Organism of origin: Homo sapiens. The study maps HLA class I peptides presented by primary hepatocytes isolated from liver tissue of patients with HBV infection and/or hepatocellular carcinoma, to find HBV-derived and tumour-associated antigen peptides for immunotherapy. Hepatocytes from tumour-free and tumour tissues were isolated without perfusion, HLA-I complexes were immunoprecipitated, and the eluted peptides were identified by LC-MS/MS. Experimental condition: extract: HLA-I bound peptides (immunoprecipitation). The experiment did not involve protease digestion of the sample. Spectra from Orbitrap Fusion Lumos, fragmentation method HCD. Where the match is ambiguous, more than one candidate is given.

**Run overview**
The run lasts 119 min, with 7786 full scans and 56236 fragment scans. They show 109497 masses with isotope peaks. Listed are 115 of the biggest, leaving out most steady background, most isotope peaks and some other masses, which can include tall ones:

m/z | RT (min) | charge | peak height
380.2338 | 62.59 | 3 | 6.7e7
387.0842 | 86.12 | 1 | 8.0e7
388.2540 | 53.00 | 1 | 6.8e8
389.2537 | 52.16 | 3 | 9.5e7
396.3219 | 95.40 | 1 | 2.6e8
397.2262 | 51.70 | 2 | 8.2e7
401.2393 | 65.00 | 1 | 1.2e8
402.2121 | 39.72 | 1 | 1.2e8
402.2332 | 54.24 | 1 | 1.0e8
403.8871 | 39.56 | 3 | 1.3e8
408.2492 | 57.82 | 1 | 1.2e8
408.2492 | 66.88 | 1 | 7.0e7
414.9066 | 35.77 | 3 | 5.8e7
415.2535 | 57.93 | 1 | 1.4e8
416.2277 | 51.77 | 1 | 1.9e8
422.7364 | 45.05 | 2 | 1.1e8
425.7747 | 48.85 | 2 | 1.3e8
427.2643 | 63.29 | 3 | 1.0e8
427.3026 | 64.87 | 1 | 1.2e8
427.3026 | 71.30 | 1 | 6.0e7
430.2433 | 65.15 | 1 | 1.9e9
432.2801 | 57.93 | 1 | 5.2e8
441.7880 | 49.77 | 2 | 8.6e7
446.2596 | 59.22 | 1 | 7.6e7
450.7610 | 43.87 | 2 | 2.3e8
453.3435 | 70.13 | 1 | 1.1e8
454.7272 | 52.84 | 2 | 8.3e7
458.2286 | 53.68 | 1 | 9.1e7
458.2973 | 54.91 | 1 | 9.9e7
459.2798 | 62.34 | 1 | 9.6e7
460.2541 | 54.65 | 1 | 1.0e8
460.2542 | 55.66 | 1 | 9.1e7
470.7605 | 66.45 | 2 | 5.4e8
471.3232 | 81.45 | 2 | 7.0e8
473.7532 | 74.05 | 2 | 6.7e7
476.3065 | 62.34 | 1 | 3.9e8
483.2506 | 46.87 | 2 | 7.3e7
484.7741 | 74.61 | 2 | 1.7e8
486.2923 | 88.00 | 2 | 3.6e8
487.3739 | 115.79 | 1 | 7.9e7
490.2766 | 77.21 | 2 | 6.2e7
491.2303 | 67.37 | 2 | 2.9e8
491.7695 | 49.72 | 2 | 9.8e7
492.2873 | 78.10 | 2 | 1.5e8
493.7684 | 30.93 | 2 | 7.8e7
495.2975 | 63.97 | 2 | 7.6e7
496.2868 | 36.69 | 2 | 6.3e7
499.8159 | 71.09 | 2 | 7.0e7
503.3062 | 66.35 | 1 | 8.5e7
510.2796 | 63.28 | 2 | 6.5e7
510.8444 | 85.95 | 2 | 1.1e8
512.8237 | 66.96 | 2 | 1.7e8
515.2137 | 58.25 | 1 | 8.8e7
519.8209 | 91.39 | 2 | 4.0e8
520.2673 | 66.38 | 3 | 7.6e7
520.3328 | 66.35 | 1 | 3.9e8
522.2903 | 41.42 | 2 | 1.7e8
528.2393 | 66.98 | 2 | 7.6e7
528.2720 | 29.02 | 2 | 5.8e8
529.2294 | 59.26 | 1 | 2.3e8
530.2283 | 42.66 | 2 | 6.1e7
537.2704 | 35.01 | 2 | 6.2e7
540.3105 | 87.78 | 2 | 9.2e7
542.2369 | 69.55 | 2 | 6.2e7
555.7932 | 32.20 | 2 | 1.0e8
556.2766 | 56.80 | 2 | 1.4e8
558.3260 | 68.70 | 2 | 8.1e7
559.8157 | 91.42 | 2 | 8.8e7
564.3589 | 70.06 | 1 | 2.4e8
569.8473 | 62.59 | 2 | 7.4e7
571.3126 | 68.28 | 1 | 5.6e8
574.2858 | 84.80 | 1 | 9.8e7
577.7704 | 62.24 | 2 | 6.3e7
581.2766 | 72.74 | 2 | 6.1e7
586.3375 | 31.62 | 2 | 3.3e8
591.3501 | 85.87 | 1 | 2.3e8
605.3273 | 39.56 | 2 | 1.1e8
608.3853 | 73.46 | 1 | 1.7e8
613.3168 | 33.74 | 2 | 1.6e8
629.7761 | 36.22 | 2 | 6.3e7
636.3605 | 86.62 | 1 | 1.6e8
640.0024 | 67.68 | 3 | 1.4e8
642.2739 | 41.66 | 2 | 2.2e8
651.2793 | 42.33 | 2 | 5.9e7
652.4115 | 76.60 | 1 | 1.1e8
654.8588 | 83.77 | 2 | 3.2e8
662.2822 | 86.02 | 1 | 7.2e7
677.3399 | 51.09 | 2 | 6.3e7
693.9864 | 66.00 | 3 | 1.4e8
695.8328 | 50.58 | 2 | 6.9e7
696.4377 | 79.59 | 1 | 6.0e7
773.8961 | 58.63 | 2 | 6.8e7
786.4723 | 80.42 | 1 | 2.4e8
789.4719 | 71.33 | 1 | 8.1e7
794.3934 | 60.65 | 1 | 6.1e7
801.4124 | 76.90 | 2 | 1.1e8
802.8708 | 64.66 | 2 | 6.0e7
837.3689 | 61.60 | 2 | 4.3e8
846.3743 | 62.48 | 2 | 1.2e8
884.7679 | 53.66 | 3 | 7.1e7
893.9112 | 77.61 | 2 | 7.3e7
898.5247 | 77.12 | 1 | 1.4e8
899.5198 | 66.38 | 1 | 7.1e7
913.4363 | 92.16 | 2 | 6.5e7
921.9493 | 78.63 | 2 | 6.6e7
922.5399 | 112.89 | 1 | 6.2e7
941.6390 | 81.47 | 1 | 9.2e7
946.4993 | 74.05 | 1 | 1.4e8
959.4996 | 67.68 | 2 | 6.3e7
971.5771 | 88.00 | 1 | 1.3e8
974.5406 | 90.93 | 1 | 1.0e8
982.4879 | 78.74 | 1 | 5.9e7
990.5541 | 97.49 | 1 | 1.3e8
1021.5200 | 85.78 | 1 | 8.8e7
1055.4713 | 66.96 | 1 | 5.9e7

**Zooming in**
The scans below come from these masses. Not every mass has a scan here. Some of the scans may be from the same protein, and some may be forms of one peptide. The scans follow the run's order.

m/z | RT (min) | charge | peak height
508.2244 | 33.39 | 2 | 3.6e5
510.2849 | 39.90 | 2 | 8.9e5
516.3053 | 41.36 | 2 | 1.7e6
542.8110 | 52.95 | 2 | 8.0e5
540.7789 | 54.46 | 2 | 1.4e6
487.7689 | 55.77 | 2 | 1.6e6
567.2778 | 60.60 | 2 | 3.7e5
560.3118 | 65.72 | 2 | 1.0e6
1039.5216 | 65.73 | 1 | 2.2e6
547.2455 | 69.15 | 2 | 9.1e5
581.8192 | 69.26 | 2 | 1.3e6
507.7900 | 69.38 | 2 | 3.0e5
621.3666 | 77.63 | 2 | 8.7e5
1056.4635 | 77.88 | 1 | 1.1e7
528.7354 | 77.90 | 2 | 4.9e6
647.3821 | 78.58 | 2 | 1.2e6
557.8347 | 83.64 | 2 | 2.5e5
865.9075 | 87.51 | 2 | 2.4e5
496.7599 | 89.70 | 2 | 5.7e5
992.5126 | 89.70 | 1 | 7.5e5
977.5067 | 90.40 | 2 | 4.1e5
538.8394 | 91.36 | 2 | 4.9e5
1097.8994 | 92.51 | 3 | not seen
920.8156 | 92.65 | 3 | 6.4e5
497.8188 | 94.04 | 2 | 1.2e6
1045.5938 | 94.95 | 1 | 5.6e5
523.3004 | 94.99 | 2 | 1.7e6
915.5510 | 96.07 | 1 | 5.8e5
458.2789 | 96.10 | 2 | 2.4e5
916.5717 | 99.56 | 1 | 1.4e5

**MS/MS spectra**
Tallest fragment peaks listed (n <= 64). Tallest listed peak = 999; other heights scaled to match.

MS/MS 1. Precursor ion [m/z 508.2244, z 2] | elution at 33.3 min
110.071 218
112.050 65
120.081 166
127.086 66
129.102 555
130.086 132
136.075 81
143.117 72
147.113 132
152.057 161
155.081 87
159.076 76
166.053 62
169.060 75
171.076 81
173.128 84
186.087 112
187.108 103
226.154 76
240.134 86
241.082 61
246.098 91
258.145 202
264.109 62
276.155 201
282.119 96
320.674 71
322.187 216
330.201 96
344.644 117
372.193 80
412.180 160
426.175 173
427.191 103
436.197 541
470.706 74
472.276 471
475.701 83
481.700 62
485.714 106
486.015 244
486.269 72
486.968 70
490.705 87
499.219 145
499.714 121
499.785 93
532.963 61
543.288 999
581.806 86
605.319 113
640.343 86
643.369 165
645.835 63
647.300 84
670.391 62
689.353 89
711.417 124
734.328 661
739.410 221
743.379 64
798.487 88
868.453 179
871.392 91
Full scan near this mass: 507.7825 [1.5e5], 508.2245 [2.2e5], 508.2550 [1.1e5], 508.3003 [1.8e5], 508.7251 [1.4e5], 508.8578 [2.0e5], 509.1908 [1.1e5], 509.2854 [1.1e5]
Peak assignments: no assignments
ID: unidentified

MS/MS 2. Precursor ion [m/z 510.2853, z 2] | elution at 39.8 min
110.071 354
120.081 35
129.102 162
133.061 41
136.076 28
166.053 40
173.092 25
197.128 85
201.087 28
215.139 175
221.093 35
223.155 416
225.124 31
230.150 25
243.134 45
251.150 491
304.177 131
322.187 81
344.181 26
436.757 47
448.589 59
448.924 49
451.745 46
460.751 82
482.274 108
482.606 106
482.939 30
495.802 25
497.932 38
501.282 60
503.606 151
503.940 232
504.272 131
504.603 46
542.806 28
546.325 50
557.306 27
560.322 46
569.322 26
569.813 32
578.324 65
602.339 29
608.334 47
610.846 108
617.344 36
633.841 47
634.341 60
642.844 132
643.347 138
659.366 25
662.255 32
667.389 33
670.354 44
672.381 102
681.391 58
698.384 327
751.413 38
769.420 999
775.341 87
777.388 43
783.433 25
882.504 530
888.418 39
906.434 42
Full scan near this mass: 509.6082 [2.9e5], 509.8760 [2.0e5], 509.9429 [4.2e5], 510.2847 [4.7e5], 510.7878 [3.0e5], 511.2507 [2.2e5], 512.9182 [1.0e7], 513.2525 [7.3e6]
Peak assignments: imm(H) = 110.071 | a2 = 223.155 | b2 = 251.150 | b3-H2O = 304.177 | b3 = 322.187 | y3 = 344.181 | b8++ = 451.745 | precursor-H2O++ = 501.282 | b6-NH3 = 659.366 | y6 = 698.384 | y7-H2O = 751.413 | y7 = 769.420 | y8 = 882.504
ID: HLAPRTPEV
Probability: 99%

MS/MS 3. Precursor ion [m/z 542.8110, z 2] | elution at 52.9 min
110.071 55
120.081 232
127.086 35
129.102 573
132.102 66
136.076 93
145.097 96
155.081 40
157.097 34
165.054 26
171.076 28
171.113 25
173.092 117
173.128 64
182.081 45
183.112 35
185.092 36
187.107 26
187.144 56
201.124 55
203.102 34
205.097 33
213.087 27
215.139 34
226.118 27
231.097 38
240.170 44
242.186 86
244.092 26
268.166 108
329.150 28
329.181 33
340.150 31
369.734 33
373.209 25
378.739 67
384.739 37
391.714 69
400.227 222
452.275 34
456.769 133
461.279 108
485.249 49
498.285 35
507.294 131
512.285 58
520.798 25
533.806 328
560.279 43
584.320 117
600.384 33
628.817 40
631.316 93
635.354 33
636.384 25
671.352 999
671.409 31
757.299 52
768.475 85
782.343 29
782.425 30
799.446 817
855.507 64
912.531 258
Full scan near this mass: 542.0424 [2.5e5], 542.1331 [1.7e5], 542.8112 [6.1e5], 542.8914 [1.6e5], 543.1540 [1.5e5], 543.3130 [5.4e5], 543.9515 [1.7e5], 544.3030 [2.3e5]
Peak assignments: imm(F) = 120.081 | imm(Y) = 136.076 | a2 = 145.097 | b2-H2O = 155.081 | b2 = 173.092 | y1 = 182.081 | internal SV = 187.107 | internal TI-CO = 187.144 | internal TI = 215.139 | internal IK = 242.186 | b3-H2O = 268.166 | y2 = 329.150 | b7-H2O++ = 369.734 | b7++ = 378.739 | y6-NH3++ = 391.714 | y6++ = 400.227 | b8++ = 452.275 | y7++ = 456.769 | y3 = 485.249 | y8-H2O++ = 498.285 | y8++ = 507.294 | precursor-H2O++ = 533.806 | y4 = 584.320 | y5 = 671.352 | y6-NH3 = 782.425 | y6 = 799.446 | y7 = 912.531
ID: ATIKSVRFY
Probability: 99%

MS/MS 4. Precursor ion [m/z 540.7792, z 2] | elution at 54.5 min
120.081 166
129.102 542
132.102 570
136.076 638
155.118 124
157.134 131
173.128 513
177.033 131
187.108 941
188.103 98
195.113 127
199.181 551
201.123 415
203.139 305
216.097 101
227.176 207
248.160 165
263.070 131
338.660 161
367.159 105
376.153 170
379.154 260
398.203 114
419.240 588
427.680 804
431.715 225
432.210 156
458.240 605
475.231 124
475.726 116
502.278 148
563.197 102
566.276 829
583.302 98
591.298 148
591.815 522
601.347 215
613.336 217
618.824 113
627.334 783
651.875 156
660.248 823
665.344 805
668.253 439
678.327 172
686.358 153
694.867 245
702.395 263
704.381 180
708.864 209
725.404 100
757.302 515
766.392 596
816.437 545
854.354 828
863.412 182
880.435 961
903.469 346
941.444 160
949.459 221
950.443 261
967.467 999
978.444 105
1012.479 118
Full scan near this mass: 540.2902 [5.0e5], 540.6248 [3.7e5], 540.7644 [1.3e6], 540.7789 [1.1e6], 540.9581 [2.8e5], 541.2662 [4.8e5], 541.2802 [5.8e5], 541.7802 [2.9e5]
Peak assignments: imm(F) = 120.081 | a2 = 173.128 | b2 = 201.123 | b4-H2O = 398.203 | y3 = 419.240 | y7-H2O++ = 431.715 | y7-NH3++ = 432.210 | b8++ = 458.240 | y8-H2O++ = 475.231 | y8-NH3++ = 475.726 | y4-CH4SO = 502.278 | y4 = 566.276 | y5-CH4SO = 601.347 | y5 = 665.344 | y6-CH4SO = 702.395 | y6 = 766.392 | y7-CH4SO = 816.437 | y7-NH3 = 863.412 | y7 = 880.435 | y8-CH4SO = 903.469 | y8-H2O = 949.459 | y8-NH3 = 950.443 | y8 = 967.467
ID: LSNTVM[Oxidation]PRF
Probability: 99%

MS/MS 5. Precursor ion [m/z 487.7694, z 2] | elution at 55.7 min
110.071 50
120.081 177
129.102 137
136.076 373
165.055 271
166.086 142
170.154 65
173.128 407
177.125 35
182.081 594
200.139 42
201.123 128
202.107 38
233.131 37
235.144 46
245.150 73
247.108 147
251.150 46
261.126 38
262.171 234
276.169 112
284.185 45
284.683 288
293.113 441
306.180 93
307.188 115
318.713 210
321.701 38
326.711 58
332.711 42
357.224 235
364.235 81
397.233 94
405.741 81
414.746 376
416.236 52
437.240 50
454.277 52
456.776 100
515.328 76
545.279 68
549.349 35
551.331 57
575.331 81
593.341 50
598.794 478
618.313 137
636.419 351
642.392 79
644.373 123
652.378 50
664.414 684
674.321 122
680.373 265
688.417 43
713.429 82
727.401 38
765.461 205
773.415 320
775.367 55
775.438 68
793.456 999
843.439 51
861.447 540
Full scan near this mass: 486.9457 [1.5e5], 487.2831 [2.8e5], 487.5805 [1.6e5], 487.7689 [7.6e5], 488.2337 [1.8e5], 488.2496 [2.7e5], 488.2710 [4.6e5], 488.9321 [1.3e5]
Peak assignments: imm(Y) = 136.076 | a2 = 173.128 | y1 = 182.081 | b2 = 201.123 | b5++ = 276.169 | y2-H2O = 293.113 | b6++ = 332.711 | b3 = 357.224 | b7++ = 397.233 | internal PPLE = 437.240 | b4 = 454.277 | b5 = 551.331 | y5 = 618.313 | a6 = 636.419 | b6 = 664.414 | a7 = 765.461 | b7 = 793.456 | y7-H2O = 843.439 | y7 = 861.447
ID: ISRPPLEY
Probability: 99%

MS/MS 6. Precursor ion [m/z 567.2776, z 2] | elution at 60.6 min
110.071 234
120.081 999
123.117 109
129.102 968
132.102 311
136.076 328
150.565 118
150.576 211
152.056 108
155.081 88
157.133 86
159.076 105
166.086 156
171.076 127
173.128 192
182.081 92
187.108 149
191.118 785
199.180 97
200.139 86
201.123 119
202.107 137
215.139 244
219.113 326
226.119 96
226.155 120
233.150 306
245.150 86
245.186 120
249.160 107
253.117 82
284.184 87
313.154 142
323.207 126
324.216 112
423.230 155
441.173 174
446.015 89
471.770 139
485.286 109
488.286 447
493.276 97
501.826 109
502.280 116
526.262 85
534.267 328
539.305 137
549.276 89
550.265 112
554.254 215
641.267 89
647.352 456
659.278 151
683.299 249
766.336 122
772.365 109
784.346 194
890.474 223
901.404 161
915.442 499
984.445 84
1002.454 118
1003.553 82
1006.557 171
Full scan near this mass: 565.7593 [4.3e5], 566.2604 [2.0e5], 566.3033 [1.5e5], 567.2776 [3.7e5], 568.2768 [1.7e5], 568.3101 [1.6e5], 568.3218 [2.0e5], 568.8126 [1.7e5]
Peak assignments: imm(H) = 110.071 | imm(F) = 120.081 | y1 = 132.102 | a2 = 191.118 | y2-H2O = 215.139 | b2 = 219.113 | y2 = 233.150 | internal TSDH = 441.173 | b6-H2O = 641.267 | b6 = 659.278 | b7 = 772.365 | b8 = 901.404 | y8 = 915.442 | b9-H2O = 984.445 | b9 = 1002.454
ID: AFTSDHIETL
Probability: 99%

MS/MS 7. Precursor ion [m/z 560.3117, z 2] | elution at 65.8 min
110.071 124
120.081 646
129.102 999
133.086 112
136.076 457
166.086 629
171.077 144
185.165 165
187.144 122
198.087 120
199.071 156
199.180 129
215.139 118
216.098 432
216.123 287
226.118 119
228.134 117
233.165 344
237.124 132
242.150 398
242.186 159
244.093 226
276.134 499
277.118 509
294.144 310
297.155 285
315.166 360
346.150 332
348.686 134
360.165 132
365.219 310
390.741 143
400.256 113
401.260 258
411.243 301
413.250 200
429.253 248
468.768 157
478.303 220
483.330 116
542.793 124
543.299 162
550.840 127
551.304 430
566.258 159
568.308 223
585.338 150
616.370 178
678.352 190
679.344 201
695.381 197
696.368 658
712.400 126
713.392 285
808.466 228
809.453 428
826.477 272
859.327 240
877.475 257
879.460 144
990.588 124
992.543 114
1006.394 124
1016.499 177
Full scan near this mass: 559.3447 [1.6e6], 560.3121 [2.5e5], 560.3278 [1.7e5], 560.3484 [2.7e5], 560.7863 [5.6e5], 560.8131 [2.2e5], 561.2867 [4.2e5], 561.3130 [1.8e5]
Peak assignments: imm(F) = 120.081 | y1 = 166.086 | b2-H2O = 198.087 | b2-NH3 = 199.071 | b2 = 216.098 | y2-H2O = 276.134 | y2-NH3 = 277.118 | y2 = 294.144 | b6-NH3++ = 348.686 | b8-H2O++ = 468.768 | internal KLQI = 483.330 | precursor-H2O++ = 551.304 | b5-NH3 = 568.308 | b5 = 585.338 | b6-H2O = 695.381 | b6-NH3 = 696.368 | b6 = 713.392 | b7-H2O = 808.466 | b7-NH3 = 809.453 | b7 = 826.477
ID: QSQKLQIQF
Probability: 99%

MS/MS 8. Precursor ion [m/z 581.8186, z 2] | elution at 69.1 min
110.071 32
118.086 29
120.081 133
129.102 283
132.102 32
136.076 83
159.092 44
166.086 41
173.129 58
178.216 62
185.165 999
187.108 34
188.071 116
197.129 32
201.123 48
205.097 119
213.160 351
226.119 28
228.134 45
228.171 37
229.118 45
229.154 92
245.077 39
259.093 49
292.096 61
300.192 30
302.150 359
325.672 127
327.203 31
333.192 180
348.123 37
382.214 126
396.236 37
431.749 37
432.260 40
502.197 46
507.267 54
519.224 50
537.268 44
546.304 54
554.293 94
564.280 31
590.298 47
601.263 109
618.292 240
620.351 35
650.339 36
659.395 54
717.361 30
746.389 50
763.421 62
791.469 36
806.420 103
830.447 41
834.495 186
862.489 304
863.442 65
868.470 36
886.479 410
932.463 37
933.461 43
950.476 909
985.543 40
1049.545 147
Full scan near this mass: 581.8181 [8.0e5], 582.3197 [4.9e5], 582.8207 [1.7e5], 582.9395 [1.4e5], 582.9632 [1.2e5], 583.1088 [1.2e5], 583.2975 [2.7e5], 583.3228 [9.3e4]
Peak assignments: imm(W) = 159.092 | a2 = 185.165 | internal VS = 187.108 | y1 = 205.097 | b2 = 213.160 | internal LN = 228.134 | internal VK = 228.171 | internal SGM[Oxidation] = 292.096 | b3 = 300.192 | internal LNV = 327.203 | y2 = 333.192 | y3 = 432.260 | y4 = 546.304 | y6 = 806.420 | b8 = 830.447 | y7 = 863.442 | y8-CH4SO = 886.479 | y8-H2O = 932.463 | y8-H2O iso1 = 933.461 | y8 = 950.476 | y9-CH4SO = 985.543 | y9 = 1049.545
ID: IVSGM[Oxidation]LNVKW
Probability: 99%

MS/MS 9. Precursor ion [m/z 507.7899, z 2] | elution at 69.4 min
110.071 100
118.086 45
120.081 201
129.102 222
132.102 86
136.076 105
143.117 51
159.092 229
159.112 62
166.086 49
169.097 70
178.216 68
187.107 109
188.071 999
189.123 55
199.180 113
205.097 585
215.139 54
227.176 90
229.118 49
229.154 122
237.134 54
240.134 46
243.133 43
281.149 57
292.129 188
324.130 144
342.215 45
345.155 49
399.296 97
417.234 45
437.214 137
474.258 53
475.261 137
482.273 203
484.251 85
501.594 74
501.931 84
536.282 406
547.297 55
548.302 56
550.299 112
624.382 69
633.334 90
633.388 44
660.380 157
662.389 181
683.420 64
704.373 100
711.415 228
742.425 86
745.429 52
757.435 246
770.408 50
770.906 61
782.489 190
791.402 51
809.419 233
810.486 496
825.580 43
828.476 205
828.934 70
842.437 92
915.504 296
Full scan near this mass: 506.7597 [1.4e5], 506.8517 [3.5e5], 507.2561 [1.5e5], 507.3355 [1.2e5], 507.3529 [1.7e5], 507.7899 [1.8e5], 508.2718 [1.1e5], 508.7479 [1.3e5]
Peak assignments: imm(W) = 159.092 | a2 = 159.112 | b2-H2O = 169.097 | b2 = 187.107 | y1 = 205.097 | b3-H2O = 240.134 | y5 = 660.380 | a7 = 683.420 | b7 = 711.415 | y6 = 757.435 | a8 = 782.489 | b8 = 810.486 | y7 = 828.476 | y8 = 915.504
ID: VSAPRSLVW
Probability: 99%

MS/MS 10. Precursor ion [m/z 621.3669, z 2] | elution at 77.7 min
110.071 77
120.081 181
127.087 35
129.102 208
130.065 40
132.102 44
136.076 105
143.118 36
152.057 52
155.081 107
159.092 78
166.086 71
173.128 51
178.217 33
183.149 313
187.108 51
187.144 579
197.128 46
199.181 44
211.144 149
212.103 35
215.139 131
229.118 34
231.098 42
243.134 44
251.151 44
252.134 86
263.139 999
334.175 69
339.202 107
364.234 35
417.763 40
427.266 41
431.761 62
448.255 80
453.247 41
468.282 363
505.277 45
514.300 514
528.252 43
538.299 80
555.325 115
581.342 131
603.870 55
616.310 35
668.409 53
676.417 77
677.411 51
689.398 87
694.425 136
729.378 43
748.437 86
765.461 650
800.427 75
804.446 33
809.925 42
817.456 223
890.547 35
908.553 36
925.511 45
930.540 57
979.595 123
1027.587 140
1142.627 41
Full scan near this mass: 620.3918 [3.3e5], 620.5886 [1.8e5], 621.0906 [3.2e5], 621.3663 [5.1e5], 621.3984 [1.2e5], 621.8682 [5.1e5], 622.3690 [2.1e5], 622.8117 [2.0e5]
Peak assignments: imm(F) = 120.081 | y1 = 166.086 | internal LP-CO = 183.149 | a2 = 187.144 | b2-H2O = 197.128 | internal LP = 211.144 | b2 = 215.139 | y2 = 263.139 | y3 = 334.175 | internal PIQ = 339.202 | internal NKLA = 427.266 | internal PIQN = 453.247 | y9++ = 514.300 | internal PIQNK = 581.342 | y6 = 689.398 | internal PIQNKL = 694.425 | y7-NH3 = 800.427 | y7 = 817.456 | b8-H2O = 890.547 | b8 = 908.553 | y8 = 930.540 | b9 = 979.595 | y9 = 1027.587
ID: TLPIQNKLAPF
Probability: 99%

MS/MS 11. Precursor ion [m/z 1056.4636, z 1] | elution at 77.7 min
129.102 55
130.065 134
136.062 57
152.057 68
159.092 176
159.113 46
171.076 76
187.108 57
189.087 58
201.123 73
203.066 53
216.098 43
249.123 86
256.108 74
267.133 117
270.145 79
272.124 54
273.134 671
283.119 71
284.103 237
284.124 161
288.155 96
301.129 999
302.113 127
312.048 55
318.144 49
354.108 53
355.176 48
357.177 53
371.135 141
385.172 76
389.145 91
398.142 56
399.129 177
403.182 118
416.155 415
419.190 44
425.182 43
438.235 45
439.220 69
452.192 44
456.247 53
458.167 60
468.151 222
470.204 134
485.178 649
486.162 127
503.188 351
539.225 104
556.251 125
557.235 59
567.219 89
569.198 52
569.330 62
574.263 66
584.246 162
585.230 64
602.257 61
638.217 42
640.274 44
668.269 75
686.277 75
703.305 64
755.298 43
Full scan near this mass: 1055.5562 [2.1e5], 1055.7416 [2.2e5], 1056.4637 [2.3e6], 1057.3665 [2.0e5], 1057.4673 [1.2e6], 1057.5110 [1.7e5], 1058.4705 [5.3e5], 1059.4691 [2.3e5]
Peak assignments: imm(W) = 159.092 | internal SV-CO = 159.113 | internal TS-H2O = 171.076 | internal SV = 187.108 | internal TS = 189.087 | internal VT = 201.123 | internal DS = 203.066 | y2-H2O = 249.123 | y2 = 267.133 | internal SVT-H2O = 270.145 | a2 = 273.134 | internal SVT = 288.155 | b2 = 301.129 | internal WD = 302.113 | internal WDS-H2O = 371.135 | internal WDS = 389.145 | internal DSVT = 403.182 | b3 = 416.155 | b4-H2O = 485.178 | b4-NH3 = 486.162 | b4 = 503.188 | a5 = 574.263 | b5-H2O = 584.246 | b5-NH3 = 585.230 | b5 = 602.257 | b6-NH3 = 686.277 | b6 = 703.305
ID: NWDSVTSTF
Probability: 99%

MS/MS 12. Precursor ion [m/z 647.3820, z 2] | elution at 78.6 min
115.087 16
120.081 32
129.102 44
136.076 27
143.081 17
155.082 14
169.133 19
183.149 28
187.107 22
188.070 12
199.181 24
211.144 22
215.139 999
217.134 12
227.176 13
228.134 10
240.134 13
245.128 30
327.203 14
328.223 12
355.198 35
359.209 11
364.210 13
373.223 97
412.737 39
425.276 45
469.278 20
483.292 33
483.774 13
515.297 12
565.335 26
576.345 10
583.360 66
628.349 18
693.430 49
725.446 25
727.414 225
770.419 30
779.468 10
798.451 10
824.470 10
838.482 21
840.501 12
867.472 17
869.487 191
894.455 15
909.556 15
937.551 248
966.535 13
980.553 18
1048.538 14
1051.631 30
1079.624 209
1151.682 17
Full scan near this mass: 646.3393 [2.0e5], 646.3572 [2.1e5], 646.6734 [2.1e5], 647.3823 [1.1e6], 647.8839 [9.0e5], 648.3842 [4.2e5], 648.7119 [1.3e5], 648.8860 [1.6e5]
Peak assignments: a2 = 115.087 | imm(F) = 120.081 | b2 = 143.081 | internal PL-CO = 183.149 | internal PL = 211.144 | y2 = 215.139 | internal PF-CO = 217.134 | b3 = 240.134 | internal PF = 245.128 | y3 = 328.223 | internal PSAV = 355.198 | internal PFK = 373.223 | y4 = 425.276 | b10++ = 483.774 | b5 = 515.297 | internal PSAVPL = 565.335 | y11++ = 576.345 | internal PFKPSA = 628.349 | b8 = 770.419 | y8 = 779.468 | b9 = 869.487 | b10 = 966.535 | a11 = 1051.631 | b11 = 1079.624 | y11 = 1151.682
ID: AAPFKPSAVPLPV
Probability: 99%

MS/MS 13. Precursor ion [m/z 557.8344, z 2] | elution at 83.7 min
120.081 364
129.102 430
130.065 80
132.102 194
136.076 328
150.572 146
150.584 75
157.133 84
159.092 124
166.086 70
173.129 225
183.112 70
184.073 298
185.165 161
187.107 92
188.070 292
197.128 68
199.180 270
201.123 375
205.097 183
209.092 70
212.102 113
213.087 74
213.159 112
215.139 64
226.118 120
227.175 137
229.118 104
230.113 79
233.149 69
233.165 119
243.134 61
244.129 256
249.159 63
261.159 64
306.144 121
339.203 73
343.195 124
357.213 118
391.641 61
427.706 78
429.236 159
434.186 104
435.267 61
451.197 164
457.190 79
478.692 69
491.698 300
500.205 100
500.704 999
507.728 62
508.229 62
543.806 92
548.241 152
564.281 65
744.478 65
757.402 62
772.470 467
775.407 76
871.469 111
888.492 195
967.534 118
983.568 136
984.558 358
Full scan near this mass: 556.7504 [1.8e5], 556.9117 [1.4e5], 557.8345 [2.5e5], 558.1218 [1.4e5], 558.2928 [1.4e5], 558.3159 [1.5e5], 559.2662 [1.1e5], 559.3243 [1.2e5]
Peak assignments: imm(F) = 120.081 | y1 = 132.102 | a2 = 199.180 | b2 = 227.175 | y2-NH3 = 229.118 | y3 = 343.195 | b7++ = 435.267 | a6 = 744.478 | y6-H2O = 757.402 | b6 = 772.470 | y6 = 775.407 | y7-NH3 = 871.469 | y7 = 888.492 | b8 = 983.568 | y8-NH3 = 984.558
ID: LLLRFEPNL
Probability: 99%

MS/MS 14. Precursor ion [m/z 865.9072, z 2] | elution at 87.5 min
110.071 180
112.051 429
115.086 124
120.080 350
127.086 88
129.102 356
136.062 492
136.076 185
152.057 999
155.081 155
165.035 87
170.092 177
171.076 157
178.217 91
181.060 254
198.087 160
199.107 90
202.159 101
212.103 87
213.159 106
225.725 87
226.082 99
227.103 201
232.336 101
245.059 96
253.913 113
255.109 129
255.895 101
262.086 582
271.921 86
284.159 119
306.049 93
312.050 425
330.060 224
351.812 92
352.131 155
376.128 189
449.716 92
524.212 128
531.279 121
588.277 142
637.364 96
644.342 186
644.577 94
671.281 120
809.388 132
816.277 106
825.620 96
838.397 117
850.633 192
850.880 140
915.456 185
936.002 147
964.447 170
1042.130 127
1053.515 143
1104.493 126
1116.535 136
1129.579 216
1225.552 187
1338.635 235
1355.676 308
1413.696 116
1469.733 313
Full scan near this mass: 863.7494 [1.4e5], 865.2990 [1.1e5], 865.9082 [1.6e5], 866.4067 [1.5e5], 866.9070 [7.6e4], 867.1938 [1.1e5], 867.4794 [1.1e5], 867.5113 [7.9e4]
Peak assignments: imm(H) = 110.071 | imm(F) = 120.080 | b2-CH4SO = 198.087 | internal GGP = 212.103 | b2-NH3 = 245.059 | b3-CH4SO = 255.109 | b2 = 262.086 | b4 = 376.128 | y5 = 644.342 | y8 = 915.456 | y10 = 1129.579 | y12 = 1355.676 | y14 = 1469.733
ID: NM[Oxidation]GGPETLGDVHDFLL
Probability: 90%

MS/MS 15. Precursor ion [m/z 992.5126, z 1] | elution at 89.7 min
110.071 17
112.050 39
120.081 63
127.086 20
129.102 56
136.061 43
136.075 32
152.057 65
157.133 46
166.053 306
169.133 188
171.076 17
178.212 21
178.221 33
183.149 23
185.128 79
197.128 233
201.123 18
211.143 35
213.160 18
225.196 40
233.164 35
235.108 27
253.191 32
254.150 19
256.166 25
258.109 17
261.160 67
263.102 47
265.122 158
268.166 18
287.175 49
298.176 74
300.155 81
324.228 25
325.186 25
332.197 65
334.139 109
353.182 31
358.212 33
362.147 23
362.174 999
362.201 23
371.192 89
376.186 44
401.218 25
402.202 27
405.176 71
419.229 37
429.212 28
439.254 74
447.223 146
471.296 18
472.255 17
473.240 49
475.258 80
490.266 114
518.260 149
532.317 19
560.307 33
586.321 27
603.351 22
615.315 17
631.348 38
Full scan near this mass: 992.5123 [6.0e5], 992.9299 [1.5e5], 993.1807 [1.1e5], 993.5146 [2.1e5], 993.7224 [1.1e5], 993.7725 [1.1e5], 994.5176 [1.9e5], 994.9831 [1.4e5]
Peak assignments: imm(F) = 120.081 | a2 = 157.133 | y1 = 166.053 | internal PV-CO = 169.133 | internal LP-CO = 183.149 | b2 = 185.128 | internal PV = 197.128 | y2-CH4SO = 201.123 | internal LP = 211.143 | internal FL-CO = 233.164 | internal DF-CO = 235.108 | b3 = 256.166 | internal FL = 261.160 | internal DF = 263.102 | y2 = 265.122 | y3-CH4SO = 298.176 | internal LAD = 300.155 | internal ADF = 334.139 | b4-H2O = 353.182 | internal FLP = 358.212 | y3 = 362.174 | b4 = 371.192 | internal DFL = 376.186 | internal LADF = 447.223 | internal DFLP = 473.240 | y4 = 475.258 | a5 = 490.266 | b5 = 518.260 | a6 = 603.351 | b6 = 631.348
ID: ALADFLPVM[Oxidation]
Probability: 99%

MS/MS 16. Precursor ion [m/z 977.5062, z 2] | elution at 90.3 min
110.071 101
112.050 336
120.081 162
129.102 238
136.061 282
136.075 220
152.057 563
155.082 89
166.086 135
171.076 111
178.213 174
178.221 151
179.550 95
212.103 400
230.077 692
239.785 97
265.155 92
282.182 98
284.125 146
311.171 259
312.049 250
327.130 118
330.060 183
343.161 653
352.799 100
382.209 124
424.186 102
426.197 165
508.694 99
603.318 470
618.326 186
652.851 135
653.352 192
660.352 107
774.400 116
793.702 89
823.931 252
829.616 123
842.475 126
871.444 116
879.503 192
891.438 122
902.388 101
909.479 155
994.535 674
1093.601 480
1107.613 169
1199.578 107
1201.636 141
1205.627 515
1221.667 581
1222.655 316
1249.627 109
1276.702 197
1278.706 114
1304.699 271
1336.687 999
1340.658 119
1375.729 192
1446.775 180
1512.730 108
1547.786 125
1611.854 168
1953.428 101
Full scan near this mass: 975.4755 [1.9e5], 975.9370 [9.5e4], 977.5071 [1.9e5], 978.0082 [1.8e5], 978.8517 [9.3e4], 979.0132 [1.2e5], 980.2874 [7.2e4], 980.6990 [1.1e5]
Peak assignments: imm(F) = 120.081 | y1 = 166.086 | b2 = 230.077 | internal LPA = 282.182 | internal PNV = 311.171 | internal DPN = 327.130 | b3 = 343.161 | internal PNVA = 382.209 | internal DPNV = 426.197 | y6 = 618.326 | b14++ = 774.400 | b15++ = 823.931 | b8 = 909.479 | b10 = 1093.601 | y11 = 1201.636 | b11 = 1221.667 | b12 = 1336.687 | b14 = 1547.786 | y15 = 1611.854
ID: NDLPALERALQDPNVAAF
Probability: 99%

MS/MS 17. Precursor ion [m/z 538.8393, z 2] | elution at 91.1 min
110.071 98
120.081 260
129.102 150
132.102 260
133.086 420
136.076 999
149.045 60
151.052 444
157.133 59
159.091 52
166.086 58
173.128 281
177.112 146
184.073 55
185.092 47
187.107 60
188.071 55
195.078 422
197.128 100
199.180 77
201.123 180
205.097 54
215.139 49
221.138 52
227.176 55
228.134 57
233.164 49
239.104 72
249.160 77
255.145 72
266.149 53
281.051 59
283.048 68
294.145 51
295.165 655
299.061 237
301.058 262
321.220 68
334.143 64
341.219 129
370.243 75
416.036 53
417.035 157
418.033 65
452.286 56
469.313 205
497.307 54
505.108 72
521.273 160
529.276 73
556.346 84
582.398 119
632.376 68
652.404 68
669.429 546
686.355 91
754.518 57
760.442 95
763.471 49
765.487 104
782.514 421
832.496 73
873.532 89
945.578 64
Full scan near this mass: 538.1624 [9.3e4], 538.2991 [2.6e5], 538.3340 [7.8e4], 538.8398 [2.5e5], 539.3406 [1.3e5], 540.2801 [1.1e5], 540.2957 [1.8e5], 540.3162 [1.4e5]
Peak assignments: y1 = 132.102 | imm(Y) = 136.076 | a2 = 173.128 | b2 = 201.123 | y2 = 295.165 | internal NLI = 341.219 | internal LLKN = 469.313 | b5 = 556.346 | b6-NH3 = 652.404 | b6 = 669.429 | a7 = 754.518 | y6 = 763.471 | b7-NH3 = 765.487 | b7 = 782.514 | b8 = 945.578
ID: SLLKNLIYL
Probability: 98%

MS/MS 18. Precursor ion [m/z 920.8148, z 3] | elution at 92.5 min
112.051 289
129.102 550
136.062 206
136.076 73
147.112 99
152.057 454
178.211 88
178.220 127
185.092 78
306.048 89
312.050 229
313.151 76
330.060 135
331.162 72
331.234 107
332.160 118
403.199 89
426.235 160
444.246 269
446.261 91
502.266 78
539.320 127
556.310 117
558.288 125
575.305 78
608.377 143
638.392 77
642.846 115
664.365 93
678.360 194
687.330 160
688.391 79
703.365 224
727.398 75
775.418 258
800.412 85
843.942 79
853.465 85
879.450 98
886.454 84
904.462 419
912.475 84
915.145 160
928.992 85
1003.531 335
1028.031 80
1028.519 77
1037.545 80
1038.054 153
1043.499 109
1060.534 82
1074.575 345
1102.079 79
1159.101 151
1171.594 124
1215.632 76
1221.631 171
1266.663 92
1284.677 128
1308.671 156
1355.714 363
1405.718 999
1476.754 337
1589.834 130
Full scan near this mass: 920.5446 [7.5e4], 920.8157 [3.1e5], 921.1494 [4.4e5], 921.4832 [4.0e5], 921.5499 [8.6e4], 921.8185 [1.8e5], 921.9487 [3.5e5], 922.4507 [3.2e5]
Peak assignments: y1-H2O = 129.102 | y1 = 147.112 | internal PS = 185.092 | b3-H2O = 313.151 | b3 = 331.162 | y3 = 331.234 | internal PSF = 332.160 | internal APSF = 403.199 | b4-H2O = 426.235 | b4 = 444.246 | y4 = 446.261 | y9++ = 502.266 | b5 = 558.288 | y5 = 575.305 | b11++ = 642.846 | b12++ = 678.360 | b6 = 687.330 | y6 = 688.391 | y13++ = 703.365 | y7 = 775.418 | b7 = 800.412 | b15++ = 843.942 | y23+++ = 853.465 | b16++ = 879.450 | y8-H2O = 886.454 | y8 = 904.462 | precursor-NH3+++ = 915.145 | b17++ = 928.992 | y9 = 1003.531 | b19-H2O++ = 1028.031 | b19-NH3++ = 1028.519 | y19++ = 1037.545 | y19++ iso1 = 1038.054 | b9 = 1043.499 | y10 = 1074.575 | y20++ = 1102.079 | y21++ = 1159.101 | b10 = 1171.594 | y22++ = 1215.632 | y11 = 1221.631 | b11-H2O = 1266.663 | b11 = 1284.677 | y12 = 1308.671 | b12 = 1355.714 | y13 = 1405.718 | y14 = 1476.754 | y15 = 1589.834
ID: SDKLNEINEKIAPSFAVESIEDALK
Probability: 90%

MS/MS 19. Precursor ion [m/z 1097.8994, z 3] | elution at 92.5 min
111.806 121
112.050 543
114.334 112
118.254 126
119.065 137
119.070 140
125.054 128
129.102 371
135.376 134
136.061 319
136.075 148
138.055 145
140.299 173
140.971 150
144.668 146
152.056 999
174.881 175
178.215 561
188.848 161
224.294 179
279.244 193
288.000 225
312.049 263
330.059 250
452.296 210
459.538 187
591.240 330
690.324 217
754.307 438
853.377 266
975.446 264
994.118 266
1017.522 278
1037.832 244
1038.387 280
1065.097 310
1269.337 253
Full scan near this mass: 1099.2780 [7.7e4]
Peak assignments: no assignments
ID: no confident match

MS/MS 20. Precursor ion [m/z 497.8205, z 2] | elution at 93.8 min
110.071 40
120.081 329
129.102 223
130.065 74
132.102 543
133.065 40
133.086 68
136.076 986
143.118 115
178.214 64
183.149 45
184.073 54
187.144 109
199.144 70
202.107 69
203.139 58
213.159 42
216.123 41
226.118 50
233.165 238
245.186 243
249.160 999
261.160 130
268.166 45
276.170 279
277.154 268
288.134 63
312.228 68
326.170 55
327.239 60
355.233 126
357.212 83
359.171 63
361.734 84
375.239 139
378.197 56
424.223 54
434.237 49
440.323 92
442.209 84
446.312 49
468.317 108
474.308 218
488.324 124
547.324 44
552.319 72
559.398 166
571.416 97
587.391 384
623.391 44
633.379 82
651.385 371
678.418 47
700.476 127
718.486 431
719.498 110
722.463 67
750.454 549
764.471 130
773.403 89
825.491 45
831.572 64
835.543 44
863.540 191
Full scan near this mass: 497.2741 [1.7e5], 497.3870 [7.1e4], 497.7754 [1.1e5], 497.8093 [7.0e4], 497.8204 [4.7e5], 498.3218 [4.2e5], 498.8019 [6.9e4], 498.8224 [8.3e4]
Peak assignments: imm(F) = 120.081 | y1 = 132.102 | imm(Y) = 136.076 | internal VV = 199.144 | internal VL = 213.159 | internal LF-CO = 233.165 | y2 = 245.186 | a2 = 249.160 | internal LF = 261.160 | internal FK = 276.170 | b2 = 277.154 | internal VVL = 312.228 | internal KVV = 327.239 | internal FKV = 375.239 | b3 = 424.223 | internal KVVL = 440.323 | internal FKVV = 474.308 | internal LFKV = 488.324 | b4 = 552.319 | y5 = 571.416 | a5 = 623.391 | b5-H2O = 633.379 | b5 = 651.385 | y6 = 718.486 | a6 = 722.463 | b6 = 750.454 | y7 = 831.572 | a7 = 835.543 | b7 = 863.540
ID: YLFKVVLI
Probability: 99%

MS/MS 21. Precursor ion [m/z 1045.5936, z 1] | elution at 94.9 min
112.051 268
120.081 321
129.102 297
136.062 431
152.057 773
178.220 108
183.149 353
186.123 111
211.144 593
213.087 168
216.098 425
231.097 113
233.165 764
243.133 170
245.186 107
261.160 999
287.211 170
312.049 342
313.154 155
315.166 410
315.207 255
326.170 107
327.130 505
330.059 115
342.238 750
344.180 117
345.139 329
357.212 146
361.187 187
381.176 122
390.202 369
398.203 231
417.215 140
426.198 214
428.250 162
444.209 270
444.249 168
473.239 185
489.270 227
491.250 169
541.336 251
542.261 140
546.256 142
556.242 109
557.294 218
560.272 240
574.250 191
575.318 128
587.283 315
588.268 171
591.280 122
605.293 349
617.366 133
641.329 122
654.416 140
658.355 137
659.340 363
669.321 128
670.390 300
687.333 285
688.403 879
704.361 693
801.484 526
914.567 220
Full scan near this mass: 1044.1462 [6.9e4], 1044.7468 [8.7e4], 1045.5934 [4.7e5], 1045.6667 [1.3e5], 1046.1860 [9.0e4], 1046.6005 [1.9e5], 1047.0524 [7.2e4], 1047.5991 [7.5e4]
Peak assignments: imm(F) = 120.081 | a2 = 233.165 | y2 = 245.186 | b2 = 261.160 | internal TNV = 315.166 | internal LET-H2O = 326.170 | internal ETN-H2O = 327.130 | y3 = 342.238 | internal LET = 344.180 | internal ETN = 345.139 | b3 = 390.202 | internal ETNV = 444.209 | b4-H2O = 473.239 | b4 = 491.250 | b5-H2O = 587.283 | b5-NH3 = 588.268 | b5 = 605.293 | b6-NH3 = 687.333 | b6 = 704.361
ID: FLETNVPLL
Probability: 99%

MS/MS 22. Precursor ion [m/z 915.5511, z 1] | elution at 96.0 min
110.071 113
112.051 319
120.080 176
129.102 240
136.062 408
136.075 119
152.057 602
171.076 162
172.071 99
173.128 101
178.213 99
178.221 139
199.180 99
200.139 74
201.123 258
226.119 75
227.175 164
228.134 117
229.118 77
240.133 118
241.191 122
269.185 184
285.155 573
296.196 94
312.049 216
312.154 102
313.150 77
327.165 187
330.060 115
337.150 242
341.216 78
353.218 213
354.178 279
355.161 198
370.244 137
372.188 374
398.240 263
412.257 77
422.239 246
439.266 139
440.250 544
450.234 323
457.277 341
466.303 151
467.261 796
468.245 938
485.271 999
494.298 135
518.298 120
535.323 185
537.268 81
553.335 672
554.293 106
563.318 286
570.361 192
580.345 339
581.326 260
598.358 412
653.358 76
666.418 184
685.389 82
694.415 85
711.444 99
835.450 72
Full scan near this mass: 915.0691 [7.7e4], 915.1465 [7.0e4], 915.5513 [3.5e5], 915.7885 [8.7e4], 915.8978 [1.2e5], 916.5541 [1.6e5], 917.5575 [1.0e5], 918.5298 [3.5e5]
Peak assignments: a2 = 173.128 | b2 = 201.123 | internal LGN = 285.155 | internal NLI = 341.216 | b4-H2O = 354.178 | b4-NH3 = 355.161 | b4 = 372.188 | internal LGNL = 398.240 | a5 = 457.277 | b5-H2O = 467.261 | b5-NH3 = 468.245 | b5 = 485.271 | a6 = 570.361 | b6-H2O = 580.345 | b6-NH3 = 581.326 | b6 = 598.358 | b7-NH3 = 694.415 | b7 = 711.444
ID: SLGNLILSV
Probability: 98%

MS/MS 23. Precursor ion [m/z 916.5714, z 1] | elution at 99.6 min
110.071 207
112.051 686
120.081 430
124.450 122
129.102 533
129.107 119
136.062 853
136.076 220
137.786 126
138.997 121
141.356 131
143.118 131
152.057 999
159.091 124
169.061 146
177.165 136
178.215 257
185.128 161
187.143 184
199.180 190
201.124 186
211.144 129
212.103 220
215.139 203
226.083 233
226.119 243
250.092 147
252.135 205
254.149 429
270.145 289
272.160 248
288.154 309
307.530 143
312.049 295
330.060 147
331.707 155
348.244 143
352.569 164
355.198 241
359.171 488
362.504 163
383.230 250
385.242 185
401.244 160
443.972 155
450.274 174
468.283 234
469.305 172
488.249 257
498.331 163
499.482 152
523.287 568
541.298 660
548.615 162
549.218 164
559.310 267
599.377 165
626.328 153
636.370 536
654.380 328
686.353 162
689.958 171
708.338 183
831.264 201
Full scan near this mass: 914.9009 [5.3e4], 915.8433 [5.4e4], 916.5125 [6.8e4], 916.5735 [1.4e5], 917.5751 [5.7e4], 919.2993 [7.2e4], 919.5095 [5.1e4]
Peak assignments: b2 = 201.124 | b3 = 272.160 | b4 = 385.242 | y4-H2O = 401.244 | b5 = 498.331 | b6 = 599.377
ID: VTALLTSVL
Probability: 85%
Competing matches: something unlisted (15%)

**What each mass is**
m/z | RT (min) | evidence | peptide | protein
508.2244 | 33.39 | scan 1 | unknown | -
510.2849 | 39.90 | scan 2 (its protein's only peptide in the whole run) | HLAPRTPEV | TAF4 (rests on one peptide)
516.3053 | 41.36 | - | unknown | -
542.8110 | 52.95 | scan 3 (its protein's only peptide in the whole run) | ATIKSVRFY | PSEN2 (rests on one peptide)
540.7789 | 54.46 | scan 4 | LSNTVM[Oxidation]PRF | CTNNA1
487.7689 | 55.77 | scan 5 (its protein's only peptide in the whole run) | ISRPPLEY | SULT1A2 (rests on one peptide)
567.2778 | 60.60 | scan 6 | AFTSDHIETL | FECH
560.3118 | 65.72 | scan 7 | QSQKLQIQF | AKAP9
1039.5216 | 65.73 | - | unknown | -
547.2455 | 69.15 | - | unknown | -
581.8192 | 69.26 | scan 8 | IVSGM[Oxidation]LNVKW | SSR2
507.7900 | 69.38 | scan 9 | VSAPRSLVW | POGLUT3
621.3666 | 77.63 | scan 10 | TLPIQNKLAPF | FECH
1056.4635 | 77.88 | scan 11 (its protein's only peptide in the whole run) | NWDSVTSTF | APOA1 (rests on one peptide)
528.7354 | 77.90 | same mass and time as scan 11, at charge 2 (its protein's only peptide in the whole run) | NWDSVTSTF | APOA1 (rests on one peptide)
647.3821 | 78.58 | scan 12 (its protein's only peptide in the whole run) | AAPFKPSAVPLPV | MRPS35 (rests on one peptide)
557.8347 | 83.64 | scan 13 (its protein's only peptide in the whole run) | LLLRFEPNL | WFS1 (rests on one peptide)
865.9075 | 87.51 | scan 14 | NM[Oxidation]GGPETLGDVHDFLL | FECH
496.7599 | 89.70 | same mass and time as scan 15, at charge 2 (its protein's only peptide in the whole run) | ALADFLPVM[Oxidation] | MED23 (rests on one peptide)
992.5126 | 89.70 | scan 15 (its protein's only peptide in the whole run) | ALADFLPVM[Oxidation] | MED23 (rests on one peptide)
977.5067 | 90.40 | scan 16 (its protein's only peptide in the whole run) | NDLPALERALQDPNVAAF | OAT (rests on one peptide)
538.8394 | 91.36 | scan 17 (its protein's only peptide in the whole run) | SLLKNLIYL | LRRC70 (rests on one peptide)
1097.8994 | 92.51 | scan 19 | unknown | -
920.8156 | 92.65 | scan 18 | SDKLNEINEKIAPSFAVESIEDALK | -
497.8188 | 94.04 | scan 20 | YLFKVVLI | RAB11B (or a close relative)
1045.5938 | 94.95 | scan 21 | FLETNVPLL | CTNNA1 (or a close relative)
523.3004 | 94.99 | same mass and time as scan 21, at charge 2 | FLETNVPLL | CTNNA1 (or a close relative)
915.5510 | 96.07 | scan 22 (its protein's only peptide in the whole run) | SLGNLILSV | RAP1GAP2 (rests on one peptide)
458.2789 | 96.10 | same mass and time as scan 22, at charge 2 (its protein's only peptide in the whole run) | SLGNLILSV | RAP1GAP2 (rests on one peptide)
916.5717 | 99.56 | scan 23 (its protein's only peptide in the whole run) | VTALLTSVL | MUC16 (rests on one peptide)

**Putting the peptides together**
- Scans 4 and 21: 2 peptides of Catenin alpha-1 (CTNNA1, P35221). These scans cover residues 394-402 and 579-587 of its 906 residues. 1 of the peptides could also come from a close relative.
- Scans 6, 10 and 14: 3 peptides of Ferrochelatase, mitochondrial (FECH, P22830). These scans cover residues 75-90, 100-110 and 336-345 of its 423 residues.